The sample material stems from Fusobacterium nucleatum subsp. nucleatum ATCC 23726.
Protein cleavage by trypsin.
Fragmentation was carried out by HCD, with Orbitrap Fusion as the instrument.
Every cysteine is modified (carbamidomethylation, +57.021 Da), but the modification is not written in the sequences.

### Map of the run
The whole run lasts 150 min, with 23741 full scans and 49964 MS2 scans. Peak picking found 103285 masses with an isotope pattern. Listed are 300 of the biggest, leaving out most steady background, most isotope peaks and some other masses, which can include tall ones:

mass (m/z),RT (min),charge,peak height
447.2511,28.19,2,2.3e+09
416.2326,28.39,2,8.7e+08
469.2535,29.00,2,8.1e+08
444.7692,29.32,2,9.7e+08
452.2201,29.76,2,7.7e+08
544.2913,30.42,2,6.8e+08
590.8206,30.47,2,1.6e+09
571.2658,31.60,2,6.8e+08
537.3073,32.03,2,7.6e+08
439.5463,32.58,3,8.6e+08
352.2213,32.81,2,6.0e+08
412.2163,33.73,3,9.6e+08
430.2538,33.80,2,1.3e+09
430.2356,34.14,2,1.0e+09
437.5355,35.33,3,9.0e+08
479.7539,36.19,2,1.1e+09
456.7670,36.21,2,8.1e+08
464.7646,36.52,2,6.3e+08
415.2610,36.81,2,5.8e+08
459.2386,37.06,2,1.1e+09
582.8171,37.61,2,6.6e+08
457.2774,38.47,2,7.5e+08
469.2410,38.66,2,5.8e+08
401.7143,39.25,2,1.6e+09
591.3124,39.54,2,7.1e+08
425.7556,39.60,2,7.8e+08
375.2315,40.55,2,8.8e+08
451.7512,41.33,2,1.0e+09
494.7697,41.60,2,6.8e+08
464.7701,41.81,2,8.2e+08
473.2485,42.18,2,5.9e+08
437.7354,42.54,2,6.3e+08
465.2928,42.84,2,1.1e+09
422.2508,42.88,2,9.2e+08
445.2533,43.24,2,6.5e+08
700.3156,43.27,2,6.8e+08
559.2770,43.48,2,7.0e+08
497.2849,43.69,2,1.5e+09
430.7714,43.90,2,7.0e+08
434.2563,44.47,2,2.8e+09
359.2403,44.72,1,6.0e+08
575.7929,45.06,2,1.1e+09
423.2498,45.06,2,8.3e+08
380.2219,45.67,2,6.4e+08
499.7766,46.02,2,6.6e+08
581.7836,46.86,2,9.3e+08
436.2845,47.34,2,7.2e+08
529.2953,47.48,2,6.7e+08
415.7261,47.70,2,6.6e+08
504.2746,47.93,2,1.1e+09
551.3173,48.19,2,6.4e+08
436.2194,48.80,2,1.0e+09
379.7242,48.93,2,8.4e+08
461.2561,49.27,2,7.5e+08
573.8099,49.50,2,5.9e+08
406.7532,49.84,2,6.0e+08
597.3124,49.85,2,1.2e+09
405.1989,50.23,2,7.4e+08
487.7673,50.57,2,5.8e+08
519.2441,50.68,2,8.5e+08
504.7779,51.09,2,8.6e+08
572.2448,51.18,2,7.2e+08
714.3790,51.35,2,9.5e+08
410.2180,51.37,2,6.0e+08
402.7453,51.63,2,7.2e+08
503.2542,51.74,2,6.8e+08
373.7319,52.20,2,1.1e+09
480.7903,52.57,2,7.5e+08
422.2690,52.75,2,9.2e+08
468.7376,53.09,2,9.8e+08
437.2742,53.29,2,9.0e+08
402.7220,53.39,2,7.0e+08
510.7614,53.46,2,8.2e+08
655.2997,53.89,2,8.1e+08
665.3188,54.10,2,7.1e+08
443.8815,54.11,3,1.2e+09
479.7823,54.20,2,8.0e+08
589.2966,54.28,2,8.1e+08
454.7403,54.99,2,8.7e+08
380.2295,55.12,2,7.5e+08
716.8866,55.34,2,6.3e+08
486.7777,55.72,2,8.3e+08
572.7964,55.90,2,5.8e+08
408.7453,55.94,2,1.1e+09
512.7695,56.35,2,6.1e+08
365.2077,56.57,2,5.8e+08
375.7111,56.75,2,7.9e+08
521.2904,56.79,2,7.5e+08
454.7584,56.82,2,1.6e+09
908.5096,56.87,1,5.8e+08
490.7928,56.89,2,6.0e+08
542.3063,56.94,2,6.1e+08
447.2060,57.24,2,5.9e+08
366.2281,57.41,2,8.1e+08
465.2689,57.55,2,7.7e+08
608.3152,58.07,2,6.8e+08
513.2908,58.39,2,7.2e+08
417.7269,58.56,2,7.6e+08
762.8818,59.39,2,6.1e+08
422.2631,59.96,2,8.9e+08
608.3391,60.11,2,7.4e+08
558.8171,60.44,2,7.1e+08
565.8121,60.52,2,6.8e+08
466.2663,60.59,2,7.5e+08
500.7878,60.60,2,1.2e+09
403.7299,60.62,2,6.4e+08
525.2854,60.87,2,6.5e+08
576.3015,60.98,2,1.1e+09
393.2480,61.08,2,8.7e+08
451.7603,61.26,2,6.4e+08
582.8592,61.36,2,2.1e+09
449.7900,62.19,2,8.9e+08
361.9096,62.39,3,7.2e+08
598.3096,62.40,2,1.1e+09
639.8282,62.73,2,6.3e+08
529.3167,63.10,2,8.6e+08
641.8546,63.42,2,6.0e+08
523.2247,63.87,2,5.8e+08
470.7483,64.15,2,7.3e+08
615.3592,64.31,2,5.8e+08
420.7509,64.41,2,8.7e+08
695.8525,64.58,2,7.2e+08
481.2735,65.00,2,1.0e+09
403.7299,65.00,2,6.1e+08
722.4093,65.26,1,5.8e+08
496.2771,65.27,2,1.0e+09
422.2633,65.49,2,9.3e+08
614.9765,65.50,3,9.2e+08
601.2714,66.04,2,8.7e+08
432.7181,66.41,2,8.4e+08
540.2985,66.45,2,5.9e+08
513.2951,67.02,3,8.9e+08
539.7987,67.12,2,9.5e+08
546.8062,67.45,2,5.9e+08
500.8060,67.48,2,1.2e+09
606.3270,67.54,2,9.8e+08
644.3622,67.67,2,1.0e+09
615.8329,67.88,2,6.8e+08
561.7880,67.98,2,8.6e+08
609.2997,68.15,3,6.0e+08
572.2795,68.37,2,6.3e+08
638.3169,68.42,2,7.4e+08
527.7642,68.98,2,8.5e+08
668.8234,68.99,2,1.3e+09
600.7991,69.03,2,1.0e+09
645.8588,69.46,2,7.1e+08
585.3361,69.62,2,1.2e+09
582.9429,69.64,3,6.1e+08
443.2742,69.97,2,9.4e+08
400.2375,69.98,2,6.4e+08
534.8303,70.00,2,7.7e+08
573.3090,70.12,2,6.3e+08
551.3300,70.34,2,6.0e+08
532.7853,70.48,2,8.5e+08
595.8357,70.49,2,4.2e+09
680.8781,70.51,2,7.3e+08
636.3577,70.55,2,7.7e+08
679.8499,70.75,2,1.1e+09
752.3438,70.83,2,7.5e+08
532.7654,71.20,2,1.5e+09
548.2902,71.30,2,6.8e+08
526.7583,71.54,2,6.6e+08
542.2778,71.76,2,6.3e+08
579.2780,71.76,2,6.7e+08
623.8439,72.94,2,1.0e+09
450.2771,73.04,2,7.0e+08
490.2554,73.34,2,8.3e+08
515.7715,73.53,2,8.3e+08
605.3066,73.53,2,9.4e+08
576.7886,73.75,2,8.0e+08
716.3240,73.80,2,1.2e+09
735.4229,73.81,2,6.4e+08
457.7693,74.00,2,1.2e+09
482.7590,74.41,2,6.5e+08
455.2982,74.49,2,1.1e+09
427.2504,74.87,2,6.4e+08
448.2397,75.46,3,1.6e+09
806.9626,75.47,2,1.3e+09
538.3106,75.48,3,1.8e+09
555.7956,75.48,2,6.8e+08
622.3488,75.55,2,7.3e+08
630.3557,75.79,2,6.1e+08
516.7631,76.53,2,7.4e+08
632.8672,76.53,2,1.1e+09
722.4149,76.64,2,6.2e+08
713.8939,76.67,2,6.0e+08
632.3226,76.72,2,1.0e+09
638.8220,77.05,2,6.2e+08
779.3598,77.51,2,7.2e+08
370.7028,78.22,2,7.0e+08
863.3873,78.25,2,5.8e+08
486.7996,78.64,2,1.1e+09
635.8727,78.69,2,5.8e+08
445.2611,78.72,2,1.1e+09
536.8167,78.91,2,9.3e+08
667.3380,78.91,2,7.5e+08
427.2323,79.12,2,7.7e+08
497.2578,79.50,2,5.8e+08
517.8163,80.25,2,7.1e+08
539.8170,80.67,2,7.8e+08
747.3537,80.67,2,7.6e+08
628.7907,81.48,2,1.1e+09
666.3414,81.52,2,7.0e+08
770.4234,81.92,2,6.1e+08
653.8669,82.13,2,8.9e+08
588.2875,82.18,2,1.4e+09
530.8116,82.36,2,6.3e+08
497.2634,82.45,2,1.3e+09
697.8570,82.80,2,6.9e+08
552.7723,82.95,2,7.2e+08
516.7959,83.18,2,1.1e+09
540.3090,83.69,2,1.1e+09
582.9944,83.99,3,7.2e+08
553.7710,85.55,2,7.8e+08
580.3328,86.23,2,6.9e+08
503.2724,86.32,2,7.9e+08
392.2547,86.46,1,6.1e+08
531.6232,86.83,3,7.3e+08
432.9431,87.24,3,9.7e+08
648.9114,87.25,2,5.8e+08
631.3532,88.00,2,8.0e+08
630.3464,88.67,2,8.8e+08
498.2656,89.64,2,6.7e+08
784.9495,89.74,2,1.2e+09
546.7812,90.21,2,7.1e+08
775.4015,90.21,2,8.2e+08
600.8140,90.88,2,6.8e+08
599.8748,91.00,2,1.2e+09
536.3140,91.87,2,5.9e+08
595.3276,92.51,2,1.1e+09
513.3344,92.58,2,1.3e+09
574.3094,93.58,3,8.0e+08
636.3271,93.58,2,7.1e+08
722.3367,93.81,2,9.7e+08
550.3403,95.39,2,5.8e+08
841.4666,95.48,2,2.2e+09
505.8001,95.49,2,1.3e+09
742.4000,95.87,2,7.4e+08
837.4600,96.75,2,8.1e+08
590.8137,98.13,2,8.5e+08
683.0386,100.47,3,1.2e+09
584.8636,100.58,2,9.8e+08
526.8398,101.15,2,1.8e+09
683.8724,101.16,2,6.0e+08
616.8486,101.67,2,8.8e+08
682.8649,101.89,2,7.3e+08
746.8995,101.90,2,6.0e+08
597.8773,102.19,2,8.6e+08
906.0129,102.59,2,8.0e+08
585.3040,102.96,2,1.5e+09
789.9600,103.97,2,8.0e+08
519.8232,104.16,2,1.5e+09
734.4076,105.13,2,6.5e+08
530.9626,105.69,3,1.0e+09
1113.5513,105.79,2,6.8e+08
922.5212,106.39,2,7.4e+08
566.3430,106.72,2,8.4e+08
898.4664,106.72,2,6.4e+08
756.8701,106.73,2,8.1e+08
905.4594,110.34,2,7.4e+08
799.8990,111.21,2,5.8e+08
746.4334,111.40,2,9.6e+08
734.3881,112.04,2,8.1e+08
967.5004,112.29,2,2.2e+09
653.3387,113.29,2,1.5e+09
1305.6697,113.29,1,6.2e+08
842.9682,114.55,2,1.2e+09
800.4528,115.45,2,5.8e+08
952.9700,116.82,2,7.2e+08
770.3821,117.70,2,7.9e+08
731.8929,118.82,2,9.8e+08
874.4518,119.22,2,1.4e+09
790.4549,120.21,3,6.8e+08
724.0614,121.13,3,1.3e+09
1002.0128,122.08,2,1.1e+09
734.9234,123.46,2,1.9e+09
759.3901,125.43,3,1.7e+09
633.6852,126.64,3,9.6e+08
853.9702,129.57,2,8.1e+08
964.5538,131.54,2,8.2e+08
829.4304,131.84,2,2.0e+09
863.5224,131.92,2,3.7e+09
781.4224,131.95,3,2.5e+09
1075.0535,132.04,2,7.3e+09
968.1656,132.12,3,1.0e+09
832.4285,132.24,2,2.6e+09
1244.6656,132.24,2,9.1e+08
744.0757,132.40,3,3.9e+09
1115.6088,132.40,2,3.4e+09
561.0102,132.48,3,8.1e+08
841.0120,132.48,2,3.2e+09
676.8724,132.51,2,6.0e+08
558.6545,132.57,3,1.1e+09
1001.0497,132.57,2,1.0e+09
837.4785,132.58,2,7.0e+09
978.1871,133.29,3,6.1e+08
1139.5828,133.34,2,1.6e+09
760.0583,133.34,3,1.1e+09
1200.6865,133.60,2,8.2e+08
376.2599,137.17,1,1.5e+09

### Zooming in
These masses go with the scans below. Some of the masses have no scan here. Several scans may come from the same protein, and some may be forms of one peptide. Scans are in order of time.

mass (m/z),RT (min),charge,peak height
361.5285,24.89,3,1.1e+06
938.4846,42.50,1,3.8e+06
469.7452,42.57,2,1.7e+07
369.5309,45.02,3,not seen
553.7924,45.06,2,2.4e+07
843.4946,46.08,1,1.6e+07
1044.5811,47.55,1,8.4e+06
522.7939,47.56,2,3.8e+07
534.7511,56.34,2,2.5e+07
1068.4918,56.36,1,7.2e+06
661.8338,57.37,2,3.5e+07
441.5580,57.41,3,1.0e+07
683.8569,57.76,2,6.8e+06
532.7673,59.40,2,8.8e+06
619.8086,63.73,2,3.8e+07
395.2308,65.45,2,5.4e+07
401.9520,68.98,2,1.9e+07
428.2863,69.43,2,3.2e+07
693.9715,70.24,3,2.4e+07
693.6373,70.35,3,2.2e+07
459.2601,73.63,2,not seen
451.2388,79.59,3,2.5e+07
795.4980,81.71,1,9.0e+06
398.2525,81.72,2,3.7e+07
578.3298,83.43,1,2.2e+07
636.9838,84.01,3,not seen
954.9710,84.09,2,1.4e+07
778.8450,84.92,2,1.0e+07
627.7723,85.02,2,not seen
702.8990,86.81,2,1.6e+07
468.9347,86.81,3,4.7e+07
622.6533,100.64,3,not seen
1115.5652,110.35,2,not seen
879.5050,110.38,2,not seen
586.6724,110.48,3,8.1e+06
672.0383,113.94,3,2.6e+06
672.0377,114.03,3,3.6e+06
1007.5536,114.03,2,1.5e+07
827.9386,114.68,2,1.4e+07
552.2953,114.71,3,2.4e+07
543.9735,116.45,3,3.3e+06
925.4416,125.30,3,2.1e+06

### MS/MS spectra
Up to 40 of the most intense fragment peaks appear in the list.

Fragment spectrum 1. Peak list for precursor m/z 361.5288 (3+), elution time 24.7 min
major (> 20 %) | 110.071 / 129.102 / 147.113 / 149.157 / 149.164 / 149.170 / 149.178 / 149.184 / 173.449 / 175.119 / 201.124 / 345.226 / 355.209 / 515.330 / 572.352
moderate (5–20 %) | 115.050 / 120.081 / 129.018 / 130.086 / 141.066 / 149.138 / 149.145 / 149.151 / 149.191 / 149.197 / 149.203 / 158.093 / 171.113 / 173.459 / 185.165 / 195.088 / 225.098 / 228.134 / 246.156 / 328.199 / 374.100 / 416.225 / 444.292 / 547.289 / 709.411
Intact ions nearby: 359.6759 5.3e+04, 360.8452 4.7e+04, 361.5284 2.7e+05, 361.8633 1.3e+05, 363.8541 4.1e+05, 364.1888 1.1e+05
Matched peaks: {"imm. H": 110.071, "b2": 115.050, "a3": 158.093, "AV internal": 171.113, "y1": 175.119, "HG internal": 195.088, "SH internal": 225.098, "GAV internal": 228.134, "y2": 246.156, "y3-NH3": 328.199, "y3": 345.226, "y7++": 355.209, "y4": 444.292, "y5": 515.330, "y6": 572.352, "y7": 709.411}
Proposed peptides:
1) GGATSHGAVVAR (confidence 0.99)
Protein: Pyruvate, phosphate dikinase (ppdK, D5RDT8)

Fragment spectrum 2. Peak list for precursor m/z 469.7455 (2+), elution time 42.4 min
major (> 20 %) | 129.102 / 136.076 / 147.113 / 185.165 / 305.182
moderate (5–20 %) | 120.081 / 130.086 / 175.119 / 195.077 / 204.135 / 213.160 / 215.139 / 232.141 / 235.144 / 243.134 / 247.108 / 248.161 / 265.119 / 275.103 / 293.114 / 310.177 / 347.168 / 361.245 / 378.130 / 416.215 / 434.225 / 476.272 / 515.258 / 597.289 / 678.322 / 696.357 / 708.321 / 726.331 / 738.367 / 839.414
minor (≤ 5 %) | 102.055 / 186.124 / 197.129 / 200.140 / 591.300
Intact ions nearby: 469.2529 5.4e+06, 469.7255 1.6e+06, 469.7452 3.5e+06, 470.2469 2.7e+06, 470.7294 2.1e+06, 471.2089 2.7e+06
Matched peaks: {"imm. E": 102.055, "y1-H2O": 129.102, "y1-NH3": 130.086, "imm. Y": 136.076, "y1": 147.113, "a2": 185.165, "y2-H2O": 186.124, "y2": 204.135, "b2": 213.160, "LE-CO internal": 215.139, "LE internal": 243.134, "EY-CO internal": 265.119, "EY-H2O internal": 275.103, "EY internal": 293.114, "y3": 305.182, "y4-H2O": 416.215, "y4": 434.225, "y5": 597.289, "y6-H2O": 708.321, "y6": 726.331, "y7": 839.414}
Proposed peptides:
1) VLEYETGK (confidence 0.99)
Protein: Pyruvate, phosphate dikinase (ppdK, D5RDT8)
Likely co-fragmented peptide: AKFDDLTK/2 at m/z 469.25, with b2 200.140, y2 248.161, y3 361.245, y4 476.272, y5 591.300, y6 738.367

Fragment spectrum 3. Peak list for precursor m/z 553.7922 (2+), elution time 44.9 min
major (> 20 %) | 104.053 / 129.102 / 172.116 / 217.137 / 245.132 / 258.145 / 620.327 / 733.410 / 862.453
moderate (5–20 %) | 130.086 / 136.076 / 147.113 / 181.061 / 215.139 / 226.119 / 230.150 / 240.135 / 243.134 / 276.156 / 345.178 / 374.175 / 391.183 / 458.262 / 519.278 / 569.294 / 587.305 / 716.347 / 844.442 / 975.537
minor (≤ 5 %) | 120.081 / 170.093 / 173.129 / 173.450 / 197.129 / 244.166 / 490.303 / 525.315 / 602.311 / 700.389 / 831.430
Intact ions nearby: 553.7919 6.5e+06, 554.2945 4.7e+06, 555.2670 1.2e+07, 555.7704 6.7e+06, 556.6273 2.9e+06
Matched peaks: {"imm. M": 104.053, "y1-H2O": 129.102, "y1-NH3": 130.086, "y1": 147.113, "IT-H2O internal": 197.129, "IT internal": 215.139, "a2": 217.137, "TK internal": 230.150, "LE internal": 243.134, "b2": 245.132, "y2-H2O": 258.145, "y2": 276.156, "TKD internal": 345.178, "b3": 374.175, "y3": 391.183, "ITKD internal": 458.262, "y4": 519.278, "y5-H2O": 602.311, "y5": 620.327, "y6": 733.410, "b7": 831.430, "y7-H2O": 844.442, "y7": 862.453, "y8": 975.537}
Proposed peptides:
1) MLEITKDEK (confidence 0.99)
Protein: Pyruvate, phosphate dikinase (ppdK, D5RDT8)

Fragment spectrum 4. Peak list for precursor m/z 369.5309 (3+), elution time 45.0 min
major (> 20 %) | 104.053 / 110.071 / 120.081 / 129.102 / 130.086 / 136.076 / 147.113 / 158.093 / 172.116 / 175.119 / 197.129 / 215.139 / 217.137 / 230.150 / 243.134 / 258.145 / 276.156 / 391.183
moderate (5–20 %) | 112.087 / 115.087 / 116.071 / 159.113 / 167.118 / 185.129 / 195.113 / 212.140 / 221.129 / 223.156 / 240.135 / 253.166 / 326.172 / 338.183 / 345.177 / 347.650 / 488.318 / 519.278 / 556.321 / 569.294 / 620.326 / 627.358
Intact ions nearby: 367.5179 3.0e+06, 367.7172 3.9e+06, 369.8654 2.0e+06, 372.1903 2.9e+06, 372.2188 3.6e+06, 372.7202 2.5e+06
Same neutral mass as scan 3, at another charge and at about the same time. Shared peaks include that scan's y1, y2, y3, y4 and y5.
Matched peaks: {"imm. M": 104.053, "y1-H2O": 129.102, "y1-NH3": 130.086, "y1": 147.113, "a2": 217.137, "y2-H2O": 258.145, "y2": 276.156, "TKD internal": 345.177, "y3": 391.183, "y4": 519.278, "y5": 620.326}
Proposed peptides:
1) MLEITKDEK (confidence 0.99)
Protein: Pyruvate, phosphate dikinase (ppdK, D5RDT8)

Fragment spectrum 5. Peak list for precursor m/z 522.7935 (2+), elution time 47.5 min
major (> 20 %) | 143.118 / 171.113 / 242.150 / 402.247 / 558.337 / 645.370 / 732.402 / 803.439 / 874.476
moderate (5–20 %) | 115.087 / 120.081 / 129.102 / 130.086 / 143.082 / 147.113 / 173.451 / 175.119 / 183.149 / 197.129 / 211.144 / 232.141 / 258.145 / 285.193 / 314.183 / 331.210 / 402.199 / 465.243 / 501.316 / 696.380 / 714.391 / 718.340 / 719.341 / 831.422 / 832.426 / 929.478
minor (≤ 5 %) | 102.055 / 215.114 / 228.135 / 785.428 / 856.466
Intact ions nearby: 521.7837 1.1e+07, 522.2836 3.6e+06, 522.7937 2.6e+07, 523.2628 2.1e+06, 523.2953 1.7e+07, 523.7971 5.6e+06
Matched peaks: {"AA-CO internal": 115.087, "AA internal": 143.082, "a2": 143.118, "b2": 171.113, "y1": 175.119, "y2-NH3": 215.114, "GVA internal": 228.135, "y2": 232.141, "b3": 242.150, "y3-NH3": 314.183, "y3": 331.210, "y4": 402.247, "y5": 501.316, "y6": 558.337, "y7": 645.370, "y8": 732.402, "y9-H2O": 785.428, "y9": 803.439, "y10-H2O": 856.466, "y10": 874.476}
Proposed peptides:
1) GLAASSGVAVGR (confidence 0.99)
Protein: Pyruvate, phosphate dikinase (ppdK, D5RDT8)

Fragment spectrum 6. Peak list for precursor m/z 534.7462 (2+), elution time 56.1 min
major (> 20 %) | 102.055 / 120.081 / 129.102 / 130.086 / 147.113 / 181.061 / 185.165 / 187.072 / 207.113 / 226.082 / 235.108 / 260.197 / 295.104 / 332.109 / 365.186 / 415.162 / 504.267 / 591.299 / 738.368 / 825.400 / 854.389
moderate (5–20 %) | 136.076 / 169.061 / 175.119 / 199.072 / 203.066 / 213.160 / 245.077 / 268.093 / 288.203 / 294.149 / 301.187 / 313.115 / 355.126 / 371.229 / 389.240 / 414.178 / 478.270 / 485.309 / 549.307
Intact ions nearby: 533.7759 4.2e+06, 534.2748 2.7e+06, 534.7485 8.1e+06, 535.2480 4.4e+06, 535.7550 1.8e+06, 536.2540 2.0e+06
Matched peaks: {"a1": 102.055, "imm. F": 120.081, "y1-H2O": 129.102, "y1-NH3": 130.086, "y1": 147.113, "SD internal": 203.066, "SF-CO internal": 207.113, "b2-H2O": 226.082, "SF internal": 235.108, "DE internal": 245.077, "y2": 260.197, "b3-H2O": 313.115, "SDE internal": 332.109, "y3-H2O": 371.229, "y3": 389.240, "y4": 504.267, "y5": 591.299, "y6": 738.368, "y7": 825.400}
Proposed peptides:
1) ENSFSDELK (confidence 0.99)
Protein: Pyruvate, phosphate dikinase (ppdK, D5RDT8)

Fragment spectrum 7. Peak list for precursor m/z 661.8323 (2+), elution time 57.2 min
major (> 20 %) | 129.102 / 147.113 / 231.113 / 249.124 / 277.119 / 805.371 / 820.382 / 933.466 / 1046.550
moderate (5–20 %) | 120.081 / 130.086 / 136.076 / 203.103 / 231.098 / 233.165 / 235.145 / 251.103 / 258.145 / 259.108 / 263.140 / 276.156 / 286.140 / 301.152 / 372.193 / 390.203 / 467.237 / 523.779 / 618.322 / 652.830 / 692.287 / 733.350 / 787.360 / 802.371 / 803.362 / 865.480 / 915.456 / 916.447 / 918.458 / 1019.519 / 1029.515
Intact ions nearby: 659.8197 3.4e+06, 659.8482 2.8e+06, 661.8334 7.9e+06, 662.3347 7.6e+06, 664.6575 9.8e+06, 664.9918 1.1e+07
Matched peaks: {"imm. F": 120.081, "y1-H2O": 129.102, "y1-NH3": 130.086, "y1": 147.113, "a2": 249.124, "y2-H2O": 258.145, "b2-H2O": 259.108, "y2": 276.156, "b2": 277.119, "y5-NH3++": 301.152, "b3-H2O": 372.193, "b3": 390.203, "y8++": 467.237, "y9++": 523.779, "y5": 618.322, "p-H2O++": 652.830, "y6": 733.350, "y7-H2O": 802.371, "y7-NH3": 803.362, "y7": 820.382, "y8-H2O": 915.456, "y8-NH3": 916.447, "y8": 933.466, "y9": 1046.550}
Proposed peptides:
1) EFILSDRGEEK (confidence 0.99)
Protein: Pyruvate, phosphate dikinase (ppdK, D5RDT8)

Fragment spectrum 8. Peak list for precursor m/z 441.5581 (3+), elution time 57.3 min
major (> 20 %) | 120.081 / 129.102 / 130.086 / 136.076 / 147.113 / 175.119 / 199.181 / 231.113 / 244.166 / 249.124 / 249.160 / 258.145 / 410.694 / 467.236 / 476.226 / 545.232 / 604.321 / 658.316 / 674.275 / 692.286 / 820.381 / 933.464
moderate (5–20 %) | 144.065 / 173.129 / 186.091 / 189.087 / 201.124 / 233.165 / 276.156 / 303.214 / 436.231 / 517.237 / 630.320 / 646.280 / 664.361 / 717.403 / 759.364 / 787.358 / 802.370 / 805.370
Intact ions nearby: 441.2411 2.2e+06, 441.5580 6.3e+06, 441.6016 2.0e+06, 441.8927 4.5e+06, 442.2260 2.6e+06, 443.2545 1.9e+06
The same neutral mass as scan 7, at another charge and at about the same time. Shared peaks include scan 7's y1, y2, y7, y8 and y8++.
Matched peaks: {"imm. F": 120.081, "y1-H2O": 129.102, "y1-NH3": 130.086, "y1": 147.113, "a2": 249.124, "y2-H2O": 258.145, "y2": 276.156, "y7++": 410.694, "y8++": 467.236, "y7-H2O": 802.370, "y7": 820.381, "y8": 933.464}
Proposed peptides:
1) EFILSDRGEEK (confidence 0.90)
Protein: Pyruvate, phosphate dikinase (ppdK, D5RDT8)

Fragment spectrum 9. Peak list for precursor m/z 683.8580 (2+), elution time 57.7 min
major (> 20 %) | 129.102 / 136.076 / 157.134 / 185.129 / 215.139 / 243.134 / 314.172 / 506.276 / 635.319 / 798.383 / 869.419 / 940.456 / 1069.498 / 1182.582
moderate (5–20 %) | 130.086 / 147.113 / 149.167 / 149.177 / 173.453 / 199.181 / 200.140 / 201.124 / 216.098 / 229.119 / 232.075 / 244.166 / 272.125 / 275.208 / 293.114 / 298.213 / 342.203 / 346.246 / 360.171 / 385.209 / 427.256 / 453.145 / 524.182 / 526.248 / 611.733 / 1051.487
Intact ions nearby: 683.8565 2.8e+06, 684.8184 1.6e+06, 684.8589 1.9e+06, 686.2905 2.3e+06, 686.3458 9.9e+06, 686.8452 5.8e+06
Matched peaks: {"y1-H2O": 129.102, "y1-NH3": 130.086, "imm. Y": 136.076, "y1": 147.113, "a2": 157.134, "b2": 185.129, "AK internal": 200.140, "IE-CO internal": 215.139, "CA internal": 232.075, "IE internal": 243.134, "EAA internal": 272.125, "y2": 275.208, "YE internal": 293.114, "b3": 298.213, "IEA internal": 314.172, "y3": 346.246, "CAK internal": 360.171, "IEAA internal": 385.209, "b4": 427.256, "YEC internal": 453.145, "y4": 506.276, "AYEC internal": 524.182, "y9-H2O++": 526.248, "y5": 635.319, "y6": 798.383, "y7": 869.419, "y8": 940.456, "y9-H2O": 1051.487, "y9": 1069.498, "y10": 1182.582}
Proposed peptides:
1) AIIEAAYECAKK (confidence 0.99)
Protein: Pyruvate, phosphate dikinase (ppdK, D5RDT8)

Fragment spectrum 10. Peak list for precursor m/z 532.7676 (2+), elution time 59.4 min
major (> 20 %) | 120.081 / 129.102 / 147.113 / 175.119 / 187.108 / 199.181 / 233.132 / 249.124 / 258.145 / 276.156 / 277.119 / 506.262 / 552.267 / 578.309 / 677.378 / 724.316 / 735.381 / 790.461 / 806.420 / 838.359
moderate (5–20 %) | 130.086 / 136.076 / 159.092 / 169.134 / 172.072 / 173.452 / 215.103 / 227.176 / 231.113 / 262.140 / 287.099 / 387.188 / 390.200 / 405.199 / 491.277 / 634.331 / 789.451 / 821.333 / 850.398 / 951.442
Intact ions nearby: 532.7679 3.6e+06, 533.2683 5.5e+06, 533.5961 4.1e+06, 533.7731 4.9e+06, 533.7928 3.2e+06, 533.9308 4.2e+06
Matched peaks: {"imm. F": 120.081, "y1-H2O": 129.102, "y1-NH3": 130.086, "y1": 147.113, "a2": 199.181, "b2": 227.176, "y2-H2O": 258.145, "y2": 276.156, "NGD internal": 287.099, "y3-H2O": 387.188, "y3": 405.199, "y4": 552.267, "y6": 724.316, "y7-NH3": 821.333, "y7": 838.359, "y8": 951.442}
Proposed peptides:
1) LLNGDFEEK (confidence 0.99)
Protein: Pyruvate, phosphate dikinase (ppdK, D5RDT8)

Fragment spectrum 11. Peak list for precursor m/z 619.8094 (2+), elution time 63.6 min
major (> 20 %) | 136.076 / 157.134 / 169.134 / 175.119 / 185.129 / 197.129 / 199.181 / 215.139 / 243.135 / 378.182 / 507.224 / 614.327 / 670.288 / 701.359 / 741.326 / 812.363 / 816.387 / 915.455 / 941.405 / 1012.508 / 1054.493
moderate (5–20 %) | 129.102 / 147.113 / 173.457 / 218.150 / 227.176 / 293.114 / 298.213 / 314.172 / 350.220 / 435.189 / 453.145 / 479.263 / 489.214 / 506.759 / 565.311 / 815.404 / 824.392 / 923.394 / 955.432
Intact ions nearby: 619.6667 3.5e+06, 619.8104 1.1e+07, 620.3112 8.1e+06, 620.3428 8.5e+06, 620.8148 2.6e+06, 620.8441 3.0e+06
Compared with scan 9, the neutral mass is about 128.10 Da lighter. Recurring here: that scan's b2, b3 and y1. Moved by the same mass: that scan's y3 to 218.150 (y2 here), y4 to 378.182 (y3 here), y5 to 507.224 (y4 here), y6 to 670.288 (y5 here), y7 to 741.326 (y6 here).
Matched peaks: {"y1-H2O": 129.102, "imm. Y": 136.076, "y1": 147.113, "a2": 157.134, "b2": 185.129, "II-CO internal": 199.181, "IE-CO internal": 215.139, "y2": 218.150, "II internal": 227.176, "IE internal": 243.135, "YE internal": 293.114, "b3": 298.213, "IEA internal": 314.172, "y3": 378.182, "EAAY internal": 435.189, "YEC internal": 453.145, "y4-H2O": 489.214, "y4": 507.224, "y5": 670.288, "y6": 741.326, "y7": 812.363, "y8-H2O": 923.394, "y8": 941.405, "y9": 1054.493}
Proposed peptides:
1) AIIEAAYECAK (confidence 0.99)
Protein: Pyruvate, phosphate dikinase (ppdK, D5RDT8)

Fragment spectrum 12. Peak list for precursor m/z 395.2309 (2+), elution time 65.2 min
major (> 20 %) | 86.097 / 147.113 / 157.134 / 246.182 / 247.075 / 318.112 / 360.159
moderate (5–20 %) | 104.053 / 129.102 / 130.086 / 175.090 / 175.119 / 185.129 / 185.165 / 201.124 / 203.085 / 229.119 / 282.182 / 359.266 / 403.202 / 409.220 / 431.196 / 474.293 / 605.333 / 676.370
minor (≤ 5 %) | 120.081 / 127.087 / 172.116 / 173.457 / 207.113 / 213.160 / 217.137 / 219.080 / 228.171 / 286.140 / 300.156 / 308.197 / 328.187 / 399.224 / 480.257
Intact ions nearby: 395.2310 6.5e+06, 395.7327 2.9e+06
Matched peaks: {"imm. L/I": 86.097, "imm. M": 104.053, "y1-H2O": 129.102, "y1-NH3": 130.086, "y1": 147.113, "a2": 157.134, "AM-CO internal": 175.090, "b2": 185.129, "LV-CO internal": 185.165, "DL-CO internal": 201.124, "AM internal": 203.085, "LV internal": 213.160, "MD-CO internal": 219.080, "y2-H2O": 228.171, "DL internal": 229.119, "y2": 246.182, "MD internal": 247.075, "AMD internal": 318.112, "DLV internal": 328.187, "y3": 359.266, "MDL internal": 360.159, "a4": 403.202, "b4": 431.196, "y4": 474.293, "y5": 605.333, "y6": 676.370}
Proposed peptides:
1) IAMDLVK (confidence 0.99)
Protein: Pyruvate, phosphate dikinase (ppdK, D5RDT8)

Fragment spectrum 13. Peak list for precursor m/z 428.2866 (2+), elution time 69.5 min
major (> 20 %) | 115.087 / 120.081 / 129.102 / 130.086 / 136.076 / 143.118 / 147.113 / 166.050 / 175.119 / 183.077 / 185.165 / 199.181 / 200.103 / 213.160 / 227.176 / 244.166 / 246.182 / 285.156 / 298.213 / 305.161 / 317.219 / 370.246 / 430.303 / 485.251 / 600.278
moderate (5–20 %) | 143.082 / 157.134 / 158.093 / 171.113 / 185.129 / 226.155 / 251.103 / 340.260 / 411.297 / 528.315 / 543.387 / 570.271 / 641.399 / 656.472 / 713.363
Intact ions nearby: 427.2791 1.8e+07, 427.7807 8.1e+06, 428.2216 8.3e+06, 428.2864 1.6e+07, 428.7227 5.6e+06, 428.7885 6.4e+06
Matched peaks: {"y1-H2O": 129.102, "y1-NH3": 130.086, "y1": 147.113, "b2-NH3": 183.077, "b2": 200.103, "y2": 246.182, "LIA internal": 298.213, "y3": 317.219, "ILI internal": 340.260, "ILIA internal": 411.297, "y4": 430.303, "y5": 543.387, "y6": 656.472}
Proposed peptides:
1) AQILIAVK (confidence 0.99)
Protein: Pyruvate, phosphate dikinase (ppdK, D5RDT8)

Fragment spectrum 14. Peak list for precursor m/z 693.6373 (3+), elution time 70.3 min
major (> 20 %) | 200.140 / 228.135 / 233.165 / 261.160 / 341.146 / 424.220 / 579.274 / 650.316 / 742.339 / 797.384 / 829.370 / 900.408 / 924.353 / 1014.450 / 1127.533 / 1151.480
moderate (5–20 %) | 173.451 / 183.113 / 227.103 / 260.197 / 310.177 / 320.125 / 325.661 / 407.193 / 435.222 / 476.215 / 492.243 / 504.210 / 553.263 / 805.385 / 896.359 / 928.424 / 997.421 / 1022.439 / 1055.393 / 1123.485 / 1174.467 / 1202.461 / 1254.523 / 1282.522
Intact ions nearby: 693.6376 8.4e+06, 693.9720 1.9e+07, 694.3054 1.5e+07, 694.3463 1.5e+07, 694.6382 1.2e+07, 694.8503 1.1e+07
Matched peaks: {"a2": 200.140, "PE internal": 227.103, "b2": 228.135, "y2": 310.177, "y5++": 325.661, "PEN internal": 341.146, "y3-NH3": 407.193, "y3": 424.220, "PENY internal": 504.210, "y4": 553.263, "y5": 650.316, "y6": 797.384, "b6": 805.385, "y7": 928.424, "b8": 1022.439, "a9": 1123.485, "b9": 1151.480, "a10": 1254.523, "b10": 1282.522}
Proposed peptides:
1) NIYREECGEMFPENYK (confidence 0.99)
Protein: Pyruvate, phosphate dikinase (ppdK, D5RDT8)
Likely co-fragmented peptide: FLLNASYSGNSSK/2 at m/z 694.35, with b2 261.160, y4 435.222, y5 492.243, y6 579.274, y7 742.339, y8 829.370, y9 900.408, y10 1014.450, y11 1127.533

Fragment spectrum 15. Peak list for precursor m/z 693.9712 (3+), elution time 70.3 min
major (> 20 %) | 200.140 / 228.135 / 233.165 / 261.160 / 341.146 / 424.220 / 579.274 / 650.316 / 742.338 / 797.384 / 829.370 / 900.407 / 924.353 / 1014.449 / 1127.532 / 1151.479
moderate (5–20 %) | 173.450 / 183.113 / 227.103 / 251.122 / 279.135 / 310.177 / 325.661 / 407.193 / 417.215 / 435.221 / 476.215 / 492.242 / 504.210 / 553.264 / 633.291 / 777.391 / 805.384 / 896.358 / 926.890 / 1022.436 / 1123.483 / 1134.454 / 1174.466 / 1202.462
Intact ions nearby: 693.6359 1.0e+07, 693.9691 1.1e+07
Matched peaks: {"a2": 200.140, "PE internal": 227.103, "b2": 228.135, "y2": 310.177, "y5++": 325.661, "PEN internal": 341.146, "y3-NH3": 407.193, "y3": 424.220, "PENY internal": 504.210, "y4": 553.264, "y5-NH3": 633.291, "y5": 650.316, "a6": 777.391, "y6": 797.384, "b6": 805.384, "b8": 1022.436, "a9": 1123.483, "b9-NH3": 1134.454, "b9": 1151.479}
Proposed peptides:
1) NIYREECGEMFPENYK at M+1 (confidence 0.99)
Protein: Pyruvate, phosphate dikinase (ppdK, D5RDT8)

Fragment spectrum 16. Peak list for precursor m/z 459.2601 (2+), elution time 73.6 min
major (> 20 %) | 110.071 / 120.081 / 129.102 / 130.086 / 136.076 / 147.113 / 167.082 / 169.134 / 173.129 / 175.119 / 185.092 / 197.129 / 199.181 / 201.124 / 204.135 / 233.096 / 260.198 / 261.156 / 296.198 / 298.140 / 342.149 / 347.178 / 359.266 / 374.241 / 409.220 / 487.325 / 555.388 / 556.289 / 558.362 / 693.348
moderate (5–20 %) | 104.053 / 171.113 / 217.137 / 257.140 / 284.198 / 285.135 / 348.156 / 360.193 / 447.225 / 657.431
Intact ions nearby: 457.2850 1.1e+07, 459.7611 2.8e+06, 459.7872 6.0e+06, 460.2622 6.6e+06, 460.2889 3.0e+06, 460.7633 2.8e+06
Matched peaks: {"imm. M": 104.053, "y1-H2O": 129.102, "y1-NH3": 130.086, "y1": 147.113, "y2": 204.135, "a2": 233.096, "y3": 261.156, "VAL internal": 284.198, "b3-H2O": 342.149, "y4": 374.241, "y5": 487.325, "y6": 558.362, "y7": 657.431}
Proposed peptides:
1) EMVALLGGK (confidence 0.99)
Protein: Pyruvate, phosphate dikinase (ppdK, D5RDT8)

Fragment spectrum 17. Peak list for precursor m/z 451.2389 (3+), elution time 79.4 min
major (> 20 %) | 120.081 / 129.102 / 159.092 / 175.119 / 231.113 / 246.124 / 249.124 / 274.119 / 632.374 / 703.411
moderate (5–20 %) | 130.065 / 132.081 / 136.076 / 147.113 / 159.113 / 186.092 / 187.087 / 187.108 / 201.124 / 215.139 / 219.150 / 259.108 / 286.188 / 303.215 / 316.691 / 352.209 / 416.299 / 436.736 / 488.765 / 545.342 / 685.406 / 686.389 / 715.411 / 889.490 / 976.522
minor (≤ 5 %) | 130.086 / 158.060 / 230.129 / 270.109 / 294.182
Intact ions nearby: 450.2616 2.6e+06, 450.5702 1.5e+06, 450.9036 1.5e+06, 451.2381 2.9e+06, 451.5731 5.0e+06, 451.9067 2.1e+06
Matched peaks: {"imm. F": 120.081, "imm. W": 159.092, "VS-CO internal": 159.113, "y1": 175.119, "VS internal": 187.108, "SW-CO internal": 246.124, "a2": 249.124, "b2-H2O": 259.108, "SW internal": 274.119, "y2-NH3": 286.188, "y2": 303.215, "y5++": 316.691, "y6++": 352.209, "y3": 416.299, "y7-NH3++": 436.736, "y8++": 488.765, "y4": 545.342, "y5": 632.374, "y6-H2O": 685.406, "y6-NH3": 686.389, "y6": 703.411, "y7": 889.490, "y8": 976.522}
Proposed peptides:
1) EFVSWASEIKR (confidence 0.99)
Protein: Pyruvate, phosphate dikinase (ppdK, D5RDT8)

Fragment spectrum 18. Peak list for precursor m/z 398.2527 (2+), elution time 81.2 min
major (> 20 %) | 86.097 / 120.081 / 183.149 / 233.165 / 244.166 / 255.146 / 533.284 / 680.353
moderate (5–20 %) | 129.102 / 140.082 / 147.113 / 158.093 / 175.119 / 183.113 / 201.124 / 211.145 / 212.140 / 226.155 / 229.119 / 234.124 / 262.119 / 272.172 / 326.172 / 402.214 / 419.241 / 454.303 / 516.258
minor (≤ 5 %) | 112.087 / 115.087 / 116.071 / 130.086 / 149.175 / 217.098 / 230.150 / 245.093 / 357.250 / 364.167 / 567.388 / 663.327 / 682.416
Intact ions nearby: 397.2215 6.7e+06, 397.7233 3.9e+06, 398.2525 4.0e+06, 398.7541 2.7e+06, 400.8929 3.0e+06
Matched peaks: {"imm. L/I": 86.097, "y1-H2O": 129.102, "y1-NH3": 130.086, "y1": 147.113, "a2": 201.124, "y2-H2O": 226.155, "b2": 229.119, "y2": 244.166, "DLP internal": 326.172, "y3": 357.250, "y4": 454.303, "y5": 567.388, "y6": 682.416}
Proposed peptides:
1) IDLPIPK (confidence 0.99)
Protein: Pyruvate, phosphate dikinase (ppdK, D5RDT8)

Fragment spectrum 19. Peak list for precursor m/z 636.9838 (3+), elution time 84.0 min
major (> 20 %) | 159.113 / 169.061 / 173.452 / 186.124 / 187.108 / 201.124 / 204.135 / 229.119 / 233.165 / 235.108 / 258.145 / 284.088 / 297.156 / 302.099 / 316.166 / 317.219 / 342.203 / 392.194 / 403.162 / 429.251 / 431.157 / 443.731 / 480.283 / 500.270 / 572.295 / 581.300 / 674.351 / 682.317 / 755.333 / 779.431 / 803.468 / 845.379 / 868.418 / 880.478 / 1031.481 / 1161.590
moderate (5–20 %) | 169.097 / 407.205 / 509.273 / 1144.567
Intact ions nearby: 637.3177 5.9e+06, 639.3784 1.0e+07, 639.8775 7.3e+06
Matched peaks: {"y3++": 159.113, "b2-H2O": 169.061, "y2-H2O": 186.124, "y2-NH3": 187.108, "IS internal": 201.124, "y2": 204.135, "b3-H2O": 284.088, "b3": 302.099, "y3": 317.219, "b4-H2O": 431.157, "y4": 480.283, "y9-H2O++": 500.270, "y9++": 509.273, "y11-H2O++": 572.295, "y11++": 581.300, "y13++": 674.351, "y7": 779.431, "y8": 880.478, "y11-NH3": 1144.567, "y11": 1161.590}
Proposed peptides:
1) EGDFISVSGHTGEIYLGK (confidence 0.99)
Protein: Pyruvate, phosphate dikinase (ppdK, D5RDT8)

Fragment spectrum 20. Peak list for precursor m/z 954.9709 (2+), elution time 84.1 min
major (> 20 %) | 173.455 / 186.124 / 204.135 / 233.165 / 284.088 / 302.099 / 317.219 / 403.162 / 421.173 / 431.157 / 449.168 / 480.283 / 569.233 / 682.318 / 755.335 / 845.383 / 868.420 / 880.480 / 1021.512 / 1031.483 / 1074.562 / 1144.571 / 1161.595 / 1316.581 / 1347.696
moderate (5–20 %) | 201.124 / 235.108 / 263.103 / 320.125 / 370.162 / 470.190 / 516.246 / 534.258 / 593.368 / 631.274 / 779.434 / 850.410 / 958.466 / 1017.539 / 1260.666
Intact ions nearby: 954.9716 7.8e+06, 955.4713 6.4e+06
Same neutral mass as scan 19, at another charge and at about the same time. Shared peaks include scan 19's b3, y2, y3, y4, y7, y8 and y11.
Matched peaks: {"y2-H2O": 186.124, "IS internal": 201.124, "y2": 204.135, "DF-CO internal": 235.108, "DF internal": 263.103, "b3-H2O": 284.088, "b3": 302.099, "y3": 317.219, "GDF internal": 320.125, "a4": 421.173, "b4-H2O": 431.157, "b4": 449.168, "y4": 480.283, "y5": 593.368, "b6-H2O": 631.274, "y7": 779.434, "y8": 880.480, "y9": 1017.539, "y10": 1074.562, "y11-NH3": 1144.571, "y11": 1161.595, "y12": 1260.666, "b13": 1316.581, "y13": 1347.696}
Proposed peptides:
1) EGDFISVSGHTGEIYLGK (confidence 0.99)
Protein: Pyruvate, phosphate dikinase (ppdK, D5RDT8)

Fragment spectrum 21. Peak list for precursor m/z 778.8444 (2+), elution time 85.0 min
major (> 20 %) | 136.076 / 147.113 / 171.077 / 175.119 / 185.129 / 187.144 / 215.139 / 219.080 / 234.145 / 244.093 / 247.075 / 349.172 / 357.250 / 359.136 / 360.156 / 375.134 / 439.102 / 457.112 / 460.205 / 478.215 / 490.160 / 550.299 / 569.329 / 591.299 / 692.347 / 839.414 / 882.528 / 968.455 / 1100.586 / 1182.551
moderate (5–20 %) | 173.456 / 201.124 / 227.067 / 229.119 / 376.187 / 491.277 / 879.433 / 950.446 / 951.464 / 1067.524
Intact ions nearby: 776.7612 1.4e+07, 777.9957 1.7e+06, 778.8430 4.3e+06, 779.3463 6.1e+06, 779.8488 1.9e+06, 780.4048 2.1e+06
Matched peaks: {"y1": 147.113, "TI-CO internal": 187.144, "VE-CO internal": 201.124, "TI internal": 215.139, "a2": 219.080, "VE internal": 229.119, "y2": 234.145, "QD internal": 244.093, "b2": 247.075, "y3": 349.172, "b3": 375.134, "VEF internal": 376.187, "y4-H2O": 460.205, "y4": 478.215, "b4": 490.160, "y5": 591.299, "y6": 692.347, "y7": 839.414, "y8-H2O": 950.446, "y8": 968.455, "y9": 1067.524, "y10": 1182.551}
Proposed peptides:
1) DMQDVEFTIEDSK (confidence 0.99)
Protein: Pyruvate, phosphate dikinase (ppdK, D5RDT8)

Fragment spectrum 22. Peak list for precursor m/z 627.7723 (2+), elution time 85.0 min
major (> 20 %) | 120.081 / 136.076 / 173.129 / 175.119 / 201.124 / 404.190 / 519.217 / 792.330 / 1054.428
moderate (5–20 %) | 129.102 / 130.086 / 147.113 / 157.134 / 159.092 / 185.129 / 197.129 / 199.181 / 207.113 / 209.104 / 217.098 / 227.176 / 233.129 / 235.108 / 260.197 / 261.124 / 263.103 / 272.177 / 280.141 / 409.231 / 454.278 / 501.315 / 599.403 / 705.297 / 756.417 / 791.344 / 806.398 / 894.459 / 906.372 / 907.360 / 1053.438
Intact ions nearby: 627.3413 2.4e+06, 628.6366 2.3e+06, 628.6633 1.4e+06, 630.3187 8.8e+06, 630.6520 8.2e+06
Matched peaks: {"imm. F": 120.081, "imm. W": 159.092, "a2": 173.129, "y1": 175.119, "b2": 201.124, "FD-CO internal": 235.108, "FD internal": 263.103, "y3": 404.190, "y4": 519.217, "y5": 705.297, "y6": 792.330, "y7": 907.360, "y8": 1054.428}
Proposed peptides:
1) SIFDSWN(deam)NDR (confidence 0.95)
Protein: Pyruvate, phosphate dikinase (ppdK, D5RDT8)

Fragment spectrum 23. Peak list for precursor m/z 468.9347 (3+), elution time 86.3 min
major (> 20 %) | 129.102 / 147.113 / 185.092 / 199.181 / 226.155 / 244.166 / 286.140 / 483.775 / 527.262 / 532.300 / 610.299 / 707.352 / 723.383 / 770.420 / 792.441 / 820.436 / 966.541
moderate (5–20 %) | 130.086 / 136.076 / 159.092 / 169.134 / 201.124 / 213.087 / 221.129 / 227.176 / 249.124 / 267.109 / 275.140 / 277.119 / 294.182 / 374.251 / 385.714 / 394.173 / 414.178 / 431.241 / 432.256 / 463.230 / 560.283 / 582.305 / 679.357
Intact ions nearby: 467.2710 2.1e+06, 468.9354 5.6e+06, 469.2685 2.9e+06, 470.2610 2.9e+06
Matched peaks: {"y1-H2O": 129.102, "y1-NH3": 130.086, "y1": 147.113, "a2": 199.181, "y2-H2O": 226.155, "b2": 227.176, "y2": 244.166, "PPV internal": 294.182, "y6++": 385.714, "HEF internal": 414.178, "y11+++": 431.241, "PVHE internal": 463.230, "y8++": 483.775, "HEFL internal": 527.262, "y9++": 532.300, "PPVHE internal": 560.283, "PVHEF internal": 610.299, "PPVHEF internal": 707.352, "PVHEFL internal": 723.383, "y6": 770.420, "y8": 966.541}
Proposed peptides:
1) LLDPPVHEFLPK (confidence 0.99)
Protein: Pyruvate, phosphate dikinase (ppdK, D5RDT8)

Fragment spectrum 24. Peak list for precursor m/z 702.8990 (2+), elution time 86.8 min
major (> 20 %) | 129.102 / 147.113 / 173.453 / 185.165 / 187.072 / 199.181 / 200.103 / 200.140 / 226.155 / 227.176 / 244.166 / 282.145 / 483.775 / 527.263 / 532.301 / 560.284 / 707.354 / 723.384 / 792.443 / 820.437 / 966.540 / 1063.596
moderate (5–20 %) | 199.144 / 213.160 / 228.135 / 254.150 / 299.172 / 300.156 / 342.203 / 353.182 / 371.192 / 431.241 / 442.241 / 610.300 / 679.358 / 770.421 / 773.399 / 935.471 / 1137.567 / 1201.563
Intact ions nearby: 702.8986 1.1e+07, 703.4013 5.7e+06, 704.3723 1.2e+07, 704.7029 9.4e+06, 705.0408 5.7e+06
Same neutral mass as scan 23, in a different charge state and at about the same time. Shared peaks include scan 23's b2, y1, y2, y6, y8, y8++ and y9++.
Matched peaks: {"y1-H2O": 129.102, "y1": 147.113, "a2": 199.181, "y2-H2O": 226.155, "b2": 227.176, "y2": 244.166, "b3": 342.203, "PPVH internal": 431.241, "b8-H2O++": 442.241, "y8++": 483.775, "HEFL internal": 527.263, "y9++": 532.301, "PPVHE internal": 560.284, "PVHEF internal": 610.300, "PPVHEF internal": 707.354, "PVHEFL internal": 723.384, "y6": 770.421, "y8": 966.540, "y9": 1063.596}
Proposed peptides:
1) LLDPPVHEFLPK (confidence 0.99)
Protein: Pyruvate, phosphate dikinase (ppdK, D5RDT8)

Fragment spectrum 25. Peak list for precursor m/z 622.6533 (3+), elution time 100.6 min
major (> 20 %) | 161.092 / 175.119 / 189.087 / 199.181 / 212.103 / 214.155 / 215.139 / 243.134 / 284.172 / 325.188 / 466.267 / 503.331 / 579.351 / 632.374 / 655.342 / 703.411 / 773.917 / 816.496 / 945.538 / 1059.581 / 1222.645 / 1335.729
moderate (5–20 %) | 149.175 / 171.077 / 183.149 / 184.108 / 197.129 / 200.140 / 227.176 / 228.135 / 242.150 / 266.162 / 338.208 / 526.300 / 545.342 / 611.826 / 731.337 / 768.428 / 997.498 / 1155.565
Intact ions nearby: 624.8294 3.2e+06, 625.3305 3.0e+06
Matched peaks: {"a2": 161.092, "b2-H2O": 171.077, "y1": 175.119, "PN-CO internal": 184.108, "b2": 189.087, "NI-CO internal": 200.140, "PN internal": 212.103, "EL-CO internal": 215.139, "NI internal": 228.135, "EL internal": 243.134, "PNI internal": 325.188, "y4": 503.331, "y10++": 611.826, "y5": 632.374, "y6": 703.411, "PNIYNE internal": 731.337, "y13++": 773.917, "y7": 816.496, "y8": 945.538, "y9": 1059.581, "y10": 1222.645, "y11": 1335.729}
Proposed peptides:
1) TSMPNIYNELAETVKR (confidence 0.99)
Protein: Pyruvate, phosphate dikinase (ppdK, D5RDT8)

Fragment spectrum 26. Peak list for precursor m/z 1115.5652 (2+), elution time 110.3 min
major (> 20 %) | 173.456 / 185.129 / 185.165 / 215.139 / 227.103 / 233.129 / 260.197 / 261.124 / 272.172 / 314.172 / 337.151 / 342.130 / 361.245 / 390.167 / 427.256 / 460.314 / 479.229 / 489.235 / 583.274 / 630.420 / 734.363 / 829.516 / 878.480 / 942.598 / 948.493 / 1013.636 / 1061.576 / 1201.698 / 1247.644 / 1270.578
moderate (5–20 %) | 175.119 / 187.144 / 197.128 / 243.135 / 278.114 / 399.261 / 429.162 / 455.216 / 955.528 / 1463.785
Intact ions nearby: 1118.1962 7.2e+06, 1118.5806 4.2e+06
Matched peaks: {"y2": 260.197, "b3-H2O": 342.130, "y3": 361.245, "b4-H2O": 429.162, "PEDL internal": 455.216, "y4": 460.314, "PEDLQ internal": 583.274, "y6": 630.420, "y8": 829.516, "y9": 942.598, "y10": 1013.636, "y12": 1201.698}
Proposed peptides:
1) EETSPEDLQGMALAQGIVTLK (confidence 0.90)
Protein: Pyruvate, phosphate dikinase (ppdK, D5RDT8)

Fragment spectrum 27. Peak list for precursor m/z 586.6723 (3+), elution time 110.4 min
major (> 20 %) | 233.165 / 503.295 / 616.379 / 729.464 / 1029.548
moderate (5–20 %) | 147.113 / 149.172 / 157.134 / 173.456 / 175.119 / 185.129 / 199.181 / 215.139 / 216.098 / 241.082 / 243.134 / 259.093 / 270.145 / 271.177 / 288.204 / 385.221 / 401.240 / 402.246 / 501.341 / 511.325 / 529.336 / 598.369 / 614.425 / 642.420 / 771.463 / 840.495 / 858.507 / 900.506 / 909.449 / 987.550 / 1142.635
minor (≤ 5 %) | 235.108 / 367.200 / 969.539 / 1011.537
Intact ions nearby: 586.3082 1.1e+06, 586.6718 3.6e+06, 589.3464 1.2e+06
Matched peaks: {"y1": 175.119, "LT internal": 215.139, "TN internal": 216.098, "EE-H2O internal": 241.082, "LE internal": 243.134, "EE internal": 259.093, "y2-NH3": 271.177, "y2": 288.204, "y3-NH3": 385.221, "LSTV internal": 401.240, "y3": 402.246, "a5": 501.341, "y4": 503.295, "b5-H2O": 511.325, "b5": 529.336, "y5-H2O": 598.369, "a6": 614.425, "y5": 616.379, "b6": 642.420, "y6": 729.464, "b7": 771.463, "y7-H2O": 840.495, "y7": 858.507, "b8": 900.506, "y8-H2O": 969.539, "y8": 987.550, "b9-H2O": 1011.537, "b9": 1029.548, "b10": 1142.635}
Proposed peptides:
1) KLSTVLEEEILTNIR (confidence 0.99)
Protein: Pyruvate, phosphate dikinase (ppdK, D5RDT8)

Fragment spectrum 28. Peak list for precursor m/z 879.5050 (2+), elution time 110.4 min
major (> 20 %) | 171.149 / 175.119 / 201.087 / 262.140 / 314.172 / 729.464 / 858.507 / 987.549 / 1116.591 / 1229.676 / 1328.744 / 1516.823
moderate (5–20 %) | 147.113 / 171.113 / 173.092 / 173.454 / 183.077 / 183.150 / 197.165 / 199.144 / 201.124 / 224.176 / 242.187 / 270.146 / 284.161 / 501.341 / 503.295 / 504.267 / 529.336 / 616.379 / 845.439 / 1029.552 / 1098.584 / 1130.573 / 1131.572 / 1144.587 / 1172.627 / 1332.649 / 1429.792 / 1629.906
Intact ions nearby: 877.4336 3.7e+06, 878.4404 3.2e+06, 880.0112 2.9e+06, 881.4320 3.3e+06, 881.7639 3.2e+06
Same neutral mass as scan 27, at another charge and at about the same time. Recurring here: that scan's b5, b9, y1, y4, y5, y6, y7 and y8.
Matched peaks: {"y1": 175.119, "LS internal": 201.124, "b2-H2O": 224.176, "b2": 242.187, "a5": 501.341, "y4": 503.295, "b5": 529.336, "y5": 616.379, "y6": 729.464, "y7": 858.507, "y8": 987.549, "b9": 1029.552, "y9-H2O": 1098.584, "y9": 1116.591, "y10": 1229.676, "y11": 1328.744, "y12": 1429.792, "y13": 1516.823, "y14": 1629.906}
Proposed peptides:
1) KLSTVLEEEILTNIR (confidence 0.99)
Protein: Pyruvate, phosphate dikinase (ppdK, D5RDT8)
Likely co-fragmented peptide: EALLGMDALNQVEIDK/2 at m/z 879.95, with y1 147.113, b2 201.087, y2 262.140, b3 314.172, y4 504.267, y7 845.439, y10 1144.587, y12 1332.649

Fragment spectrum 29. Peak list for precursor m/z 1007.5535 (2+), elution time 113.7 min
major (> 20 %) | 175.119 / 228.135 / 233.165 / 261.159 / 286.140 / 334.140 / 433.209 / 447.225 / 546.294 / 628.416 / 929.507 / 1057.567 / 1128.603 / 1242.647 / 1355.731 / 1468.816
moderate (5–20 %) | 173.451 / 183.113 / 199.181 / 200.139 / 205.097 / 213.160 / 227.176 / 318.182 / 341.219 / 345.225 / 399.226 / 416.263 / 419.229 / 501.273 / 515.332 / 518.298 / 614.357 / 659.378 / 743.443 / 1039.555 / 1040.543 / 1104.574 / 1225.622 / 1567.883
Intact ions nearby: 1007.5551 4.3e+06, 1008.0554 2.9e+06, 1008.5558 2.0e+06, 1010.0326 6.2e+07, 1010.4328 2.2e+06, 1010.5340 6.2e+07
Matched peaks: {"y1": 175.119, "LL-CO internal": 199.181, "LN-CO internal": 200.139, "FG internal": 205.097, "VL internal": 213.160, "LL internal": 227.176, "LN internal": 228.135, "a2": 233.165, "b2": 261.159, "GEV internal": 286.140, "b3": 318.182, "FGE internal": 334.140, "LLN internal": 341.219, "y3": 345.225, "GEVL internal": 399.226, "y4": 416.263, "a4": 419.229, "FGEV internal": 433.209, "b4": 447.225, "y5": 515.332, "a5": 518.298, "b5": 546.294, "y6": 628.416, "b6": 659.378, "y7": 743.443, "y9": 929.507, "y10-H2O": 1039.555, "y10-NH3": 1040.543, "y10": 1057.567, "y11": 1128.603, "y12-NH3": 1225.622, "y12": 1242.647, "y13": 1355.731, "y14": 1468.816, "y15": 1567.883}
Proposed peptides:
1) IFGEVLLNAQGEDIVAGIR (confidence 0.99)
Protein: Pyruvate, phosphate dikinase (ppdK, D5RDT8)

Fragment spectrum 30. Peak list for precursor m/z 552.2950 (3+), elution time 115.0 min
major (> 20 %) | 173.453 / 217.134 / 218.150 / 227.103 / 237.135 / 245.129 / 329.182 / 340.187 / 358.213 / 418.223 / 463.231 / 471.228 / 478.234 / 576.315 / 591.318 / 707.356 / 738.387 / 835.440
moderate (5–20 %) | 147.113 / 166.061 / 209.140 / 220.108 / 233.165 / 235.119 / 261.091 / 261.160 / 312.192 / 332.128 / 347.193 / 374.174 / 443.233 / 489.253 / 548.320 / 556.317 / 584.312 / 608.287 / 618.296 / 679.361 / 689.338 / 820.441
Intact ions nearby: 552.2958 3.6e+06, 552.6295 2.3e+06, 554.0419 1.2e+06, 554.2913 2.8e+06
Matched peaks: {"y1": 147.113, "a2": 209.140, "PF-CO internal": 217.134, "y2": 218.150, "PE internal": 227.103, "FI-CO internal": 233.165, "HP internal": 235.119, "b2": 237.135, "PF internal": 245.129, "ME internal": 261.091, "FI internal": 261.160, "y3-H2O": 329.182, "MEA internal": 332.128, "PEI internal": 340.187, "y3": 347.193, "IPF internal": 358.213, "EIM internal": 374.174, "y7++": 418.223, "b4": 463.231, "PEIM internal": 471.228, "y4": 478.234, "MIPF internal": 489.253, "a5": 548.320, "b5": 576.315, "PEIMI internal": 584.312, "y5": 591.318, "PFIME internal": 618.296, "a6": 679.361, "b6-H2O": 689.338, "b6": 707.356, "y6": 738.387, "b7": 820.441, "y7": 835.440}
Proposed peptides:
1) VHPEIMIPFIMEAK (confidence 0.99)
Protein: Pyruvate, phosphate dikinase (ppdK, D5RDT8)

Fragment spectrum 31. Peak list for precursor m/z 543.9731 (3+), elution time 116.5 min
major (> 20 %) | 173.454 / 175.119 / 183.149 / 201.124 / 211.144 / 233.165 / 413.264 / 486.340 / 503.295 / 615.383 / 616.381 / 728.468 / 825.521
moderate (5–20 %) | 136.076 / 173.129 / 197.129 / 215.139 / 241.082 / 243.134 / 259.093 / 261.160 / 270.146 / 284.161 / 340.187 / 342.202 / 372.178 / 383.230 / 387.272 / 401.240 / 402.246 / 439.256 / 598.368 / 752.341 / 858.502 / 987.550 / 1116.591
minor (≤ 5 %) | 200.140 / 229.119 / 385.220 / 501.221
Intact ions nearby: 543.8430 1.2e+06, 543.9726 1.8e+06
Relative to scan 27, this peptide measures about 128.10 Da lighter. Recurring here: that scan's y1, y3, y4, y5, y7 and y8. Moved by the same mass: that scan's b5 to 401.240 (b4 here).
Matched peaks: {"a2": 173.129, "y1": 175.119, "b2": 201.124, "b3-H2O": 284.161, "VLE internal": 342.202, "LEE internal": 372.178, "b4-H2O": 383.230, "y3-NH3": 385.220, "b4": 401.240, "y3": 402.246, "LEEE internal": 501.221, "y4": 503.295, "y5-H2O": 598.368, "y5": 616.381, "y7": 858.502, "y8": 987.550, "y9": 1116.591}
Proposed peptides:
1) LSTVLEEEILTNIR (confidence 0.99)
Protein: Pyruvate, phosphate dikinase (ppdK, D5RDT8)

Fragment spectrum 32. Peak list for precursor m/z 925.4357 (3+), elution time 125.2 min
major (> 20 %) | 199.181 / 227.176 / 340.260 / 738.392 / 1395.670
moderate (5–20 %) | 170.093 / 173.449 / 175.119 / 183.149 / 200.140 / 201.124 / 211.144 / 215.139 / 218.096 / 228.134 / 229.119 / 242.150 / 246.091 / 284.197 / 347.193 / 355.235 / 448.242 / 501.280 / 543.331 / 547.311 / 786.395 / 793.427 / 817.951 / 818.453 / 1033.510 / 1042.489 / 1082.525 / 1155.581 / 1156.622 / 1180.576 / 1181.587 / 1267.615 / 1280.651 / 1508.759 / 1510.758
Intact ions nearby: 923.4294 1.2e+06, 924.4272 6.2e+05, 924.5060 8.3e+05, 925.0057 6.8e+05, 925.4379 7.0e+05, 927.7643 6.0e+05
Matched peaks: {"y3": 347.193, "y9": 1042.489, "y10": 1155.581}
Proposed peptides:
1) SGAPVSM(ox)PGMMDTILNLGFNDYVAEK at M+1 (confidence 0.25)
2) SGAPVSMPGMM(ox)DTILNLGFNDYVAEK at M+1 (confidence 0.20)
3) SGAPVSMPGM(ox)MDTILNLGFNDYVAEK at M+1 (confidence 0.15)
The peaks do not settle the modification site.
Protein: Pyruvate, phosphate dikinase (ppdK, D5RDT8), if the peptide is right

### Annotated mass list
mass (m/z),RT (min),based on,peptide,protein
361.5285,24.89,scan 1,GGATSHGAVVAR,ppdK
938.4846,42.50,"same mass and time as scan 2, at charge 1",VLEYETGK,ppdK
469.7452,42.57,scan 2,VLEYETGK,ppdK
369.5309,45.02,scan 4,MLEITKDEK,ppdK
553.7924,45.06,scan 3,MLEITKDEK,ppdK
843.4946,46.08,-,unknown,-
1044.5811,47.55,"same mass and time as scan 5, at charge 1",GLAASSGVAVGR,ppdK
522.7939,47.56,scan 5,GLAASSGVAVGR,ppdK
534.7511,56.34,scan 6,ENSFSDELK,ppdK
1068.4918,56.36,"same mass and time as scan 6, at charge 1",ENSFSDELK,ppdK
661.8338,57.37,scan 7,EFILSDRGEEK,ppdK
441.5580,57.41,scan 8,EFILSDRGEEK,ppdK
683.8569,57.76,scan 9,AIIEAAYECAKK,ppdK
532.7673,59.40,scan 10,LLNGDFEEK,ppdK
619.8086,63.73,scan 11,AIIEAAYECAK,ppdK
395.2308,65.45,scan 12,IAMDLVK,ppdK
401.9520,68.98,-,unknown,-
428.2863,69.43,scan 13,AQILIAVK,ppdK
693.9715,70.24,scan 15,NIYREECGEMFPENYK at M+1,ppdK
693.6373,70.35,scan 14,NIYREECGEMFPENYK,ppdK
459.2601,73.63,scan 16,EMVALLGGK,ppdK
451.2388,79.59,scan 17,EFVSWASEIKR,ppdK
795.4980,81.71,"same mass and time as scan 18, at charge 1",IDLPIPK,ppdK
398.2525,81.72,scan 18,IDLPIPK,ppdK
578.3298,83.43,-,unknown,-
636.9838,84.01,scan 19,EGDFISVSGHTGEIYLGK,ppdK
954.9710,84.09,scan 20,EGDFISVSGHTGEIYLGK,ppdK
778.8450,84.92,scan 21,DMQDVEFTIEDSK,ppdK
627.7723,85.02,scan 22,SIFDSWN(deam)NDR,ppdK
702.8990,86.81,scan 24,LLDPPVHEFLPK,ppdK
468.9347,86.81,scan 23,LLDPPVHEFLPK,ppdK
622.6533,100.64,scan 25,TSMPNIYNELAETVKR,ppdK
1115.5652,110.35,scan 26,EETSPEDLQGMALAQGIVTLK,ppdK
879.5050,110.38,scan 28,KLSTVLEEEILTNIR,ppdK
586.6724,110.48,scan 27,KLSTVLEEEILTNIR,ppdK
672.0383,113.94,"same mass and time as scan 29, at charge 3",IFGEVLLNAQGEDIVAGIR,ppdK
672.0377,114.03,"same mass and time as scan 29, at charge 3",IFGEVLLNAQGEDIVAGIR,ppdK
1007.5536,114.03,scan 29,IFGEVLLNAQGEDIVAGIR,ppdK
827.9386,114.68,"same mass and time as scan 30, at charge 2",VHPEIMIPFIMEAK,ppdK
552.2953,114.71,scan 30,VHPEIMIPFIMEAK,ppdK
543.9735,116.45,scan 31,LSTVLEEEILTNIR,ppdK
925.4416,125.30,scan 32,SGAPVSM(ox)PGMMDTILNLGFNDYVAEK at M+1 (only a guess),"ppdK, if the peptide is right"

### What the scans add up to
- Scans 1, 2, 3, 4, 5, 6, 7, 8, 9, 10, 11, 12, 13, 14, 15, 16, 17, 18, 19, 20, 21, 22, 23, 24, 25, 26, 27, 28, 29, 30 and 31: 25 peptides of Pyruvate, phosphate dikinase (ppdK, D5RDT8). These scans cover residues 13-21, 31-37, 55-77, 117-125, 167-200, 249-267, 277-292, 299-311, 330-336, 357-365, 376-387, 406-438, 469-486, 491-510, 554-564, 595-606, 660-671 and 675-688 of its 851 residues. Scan 32 may belong here too.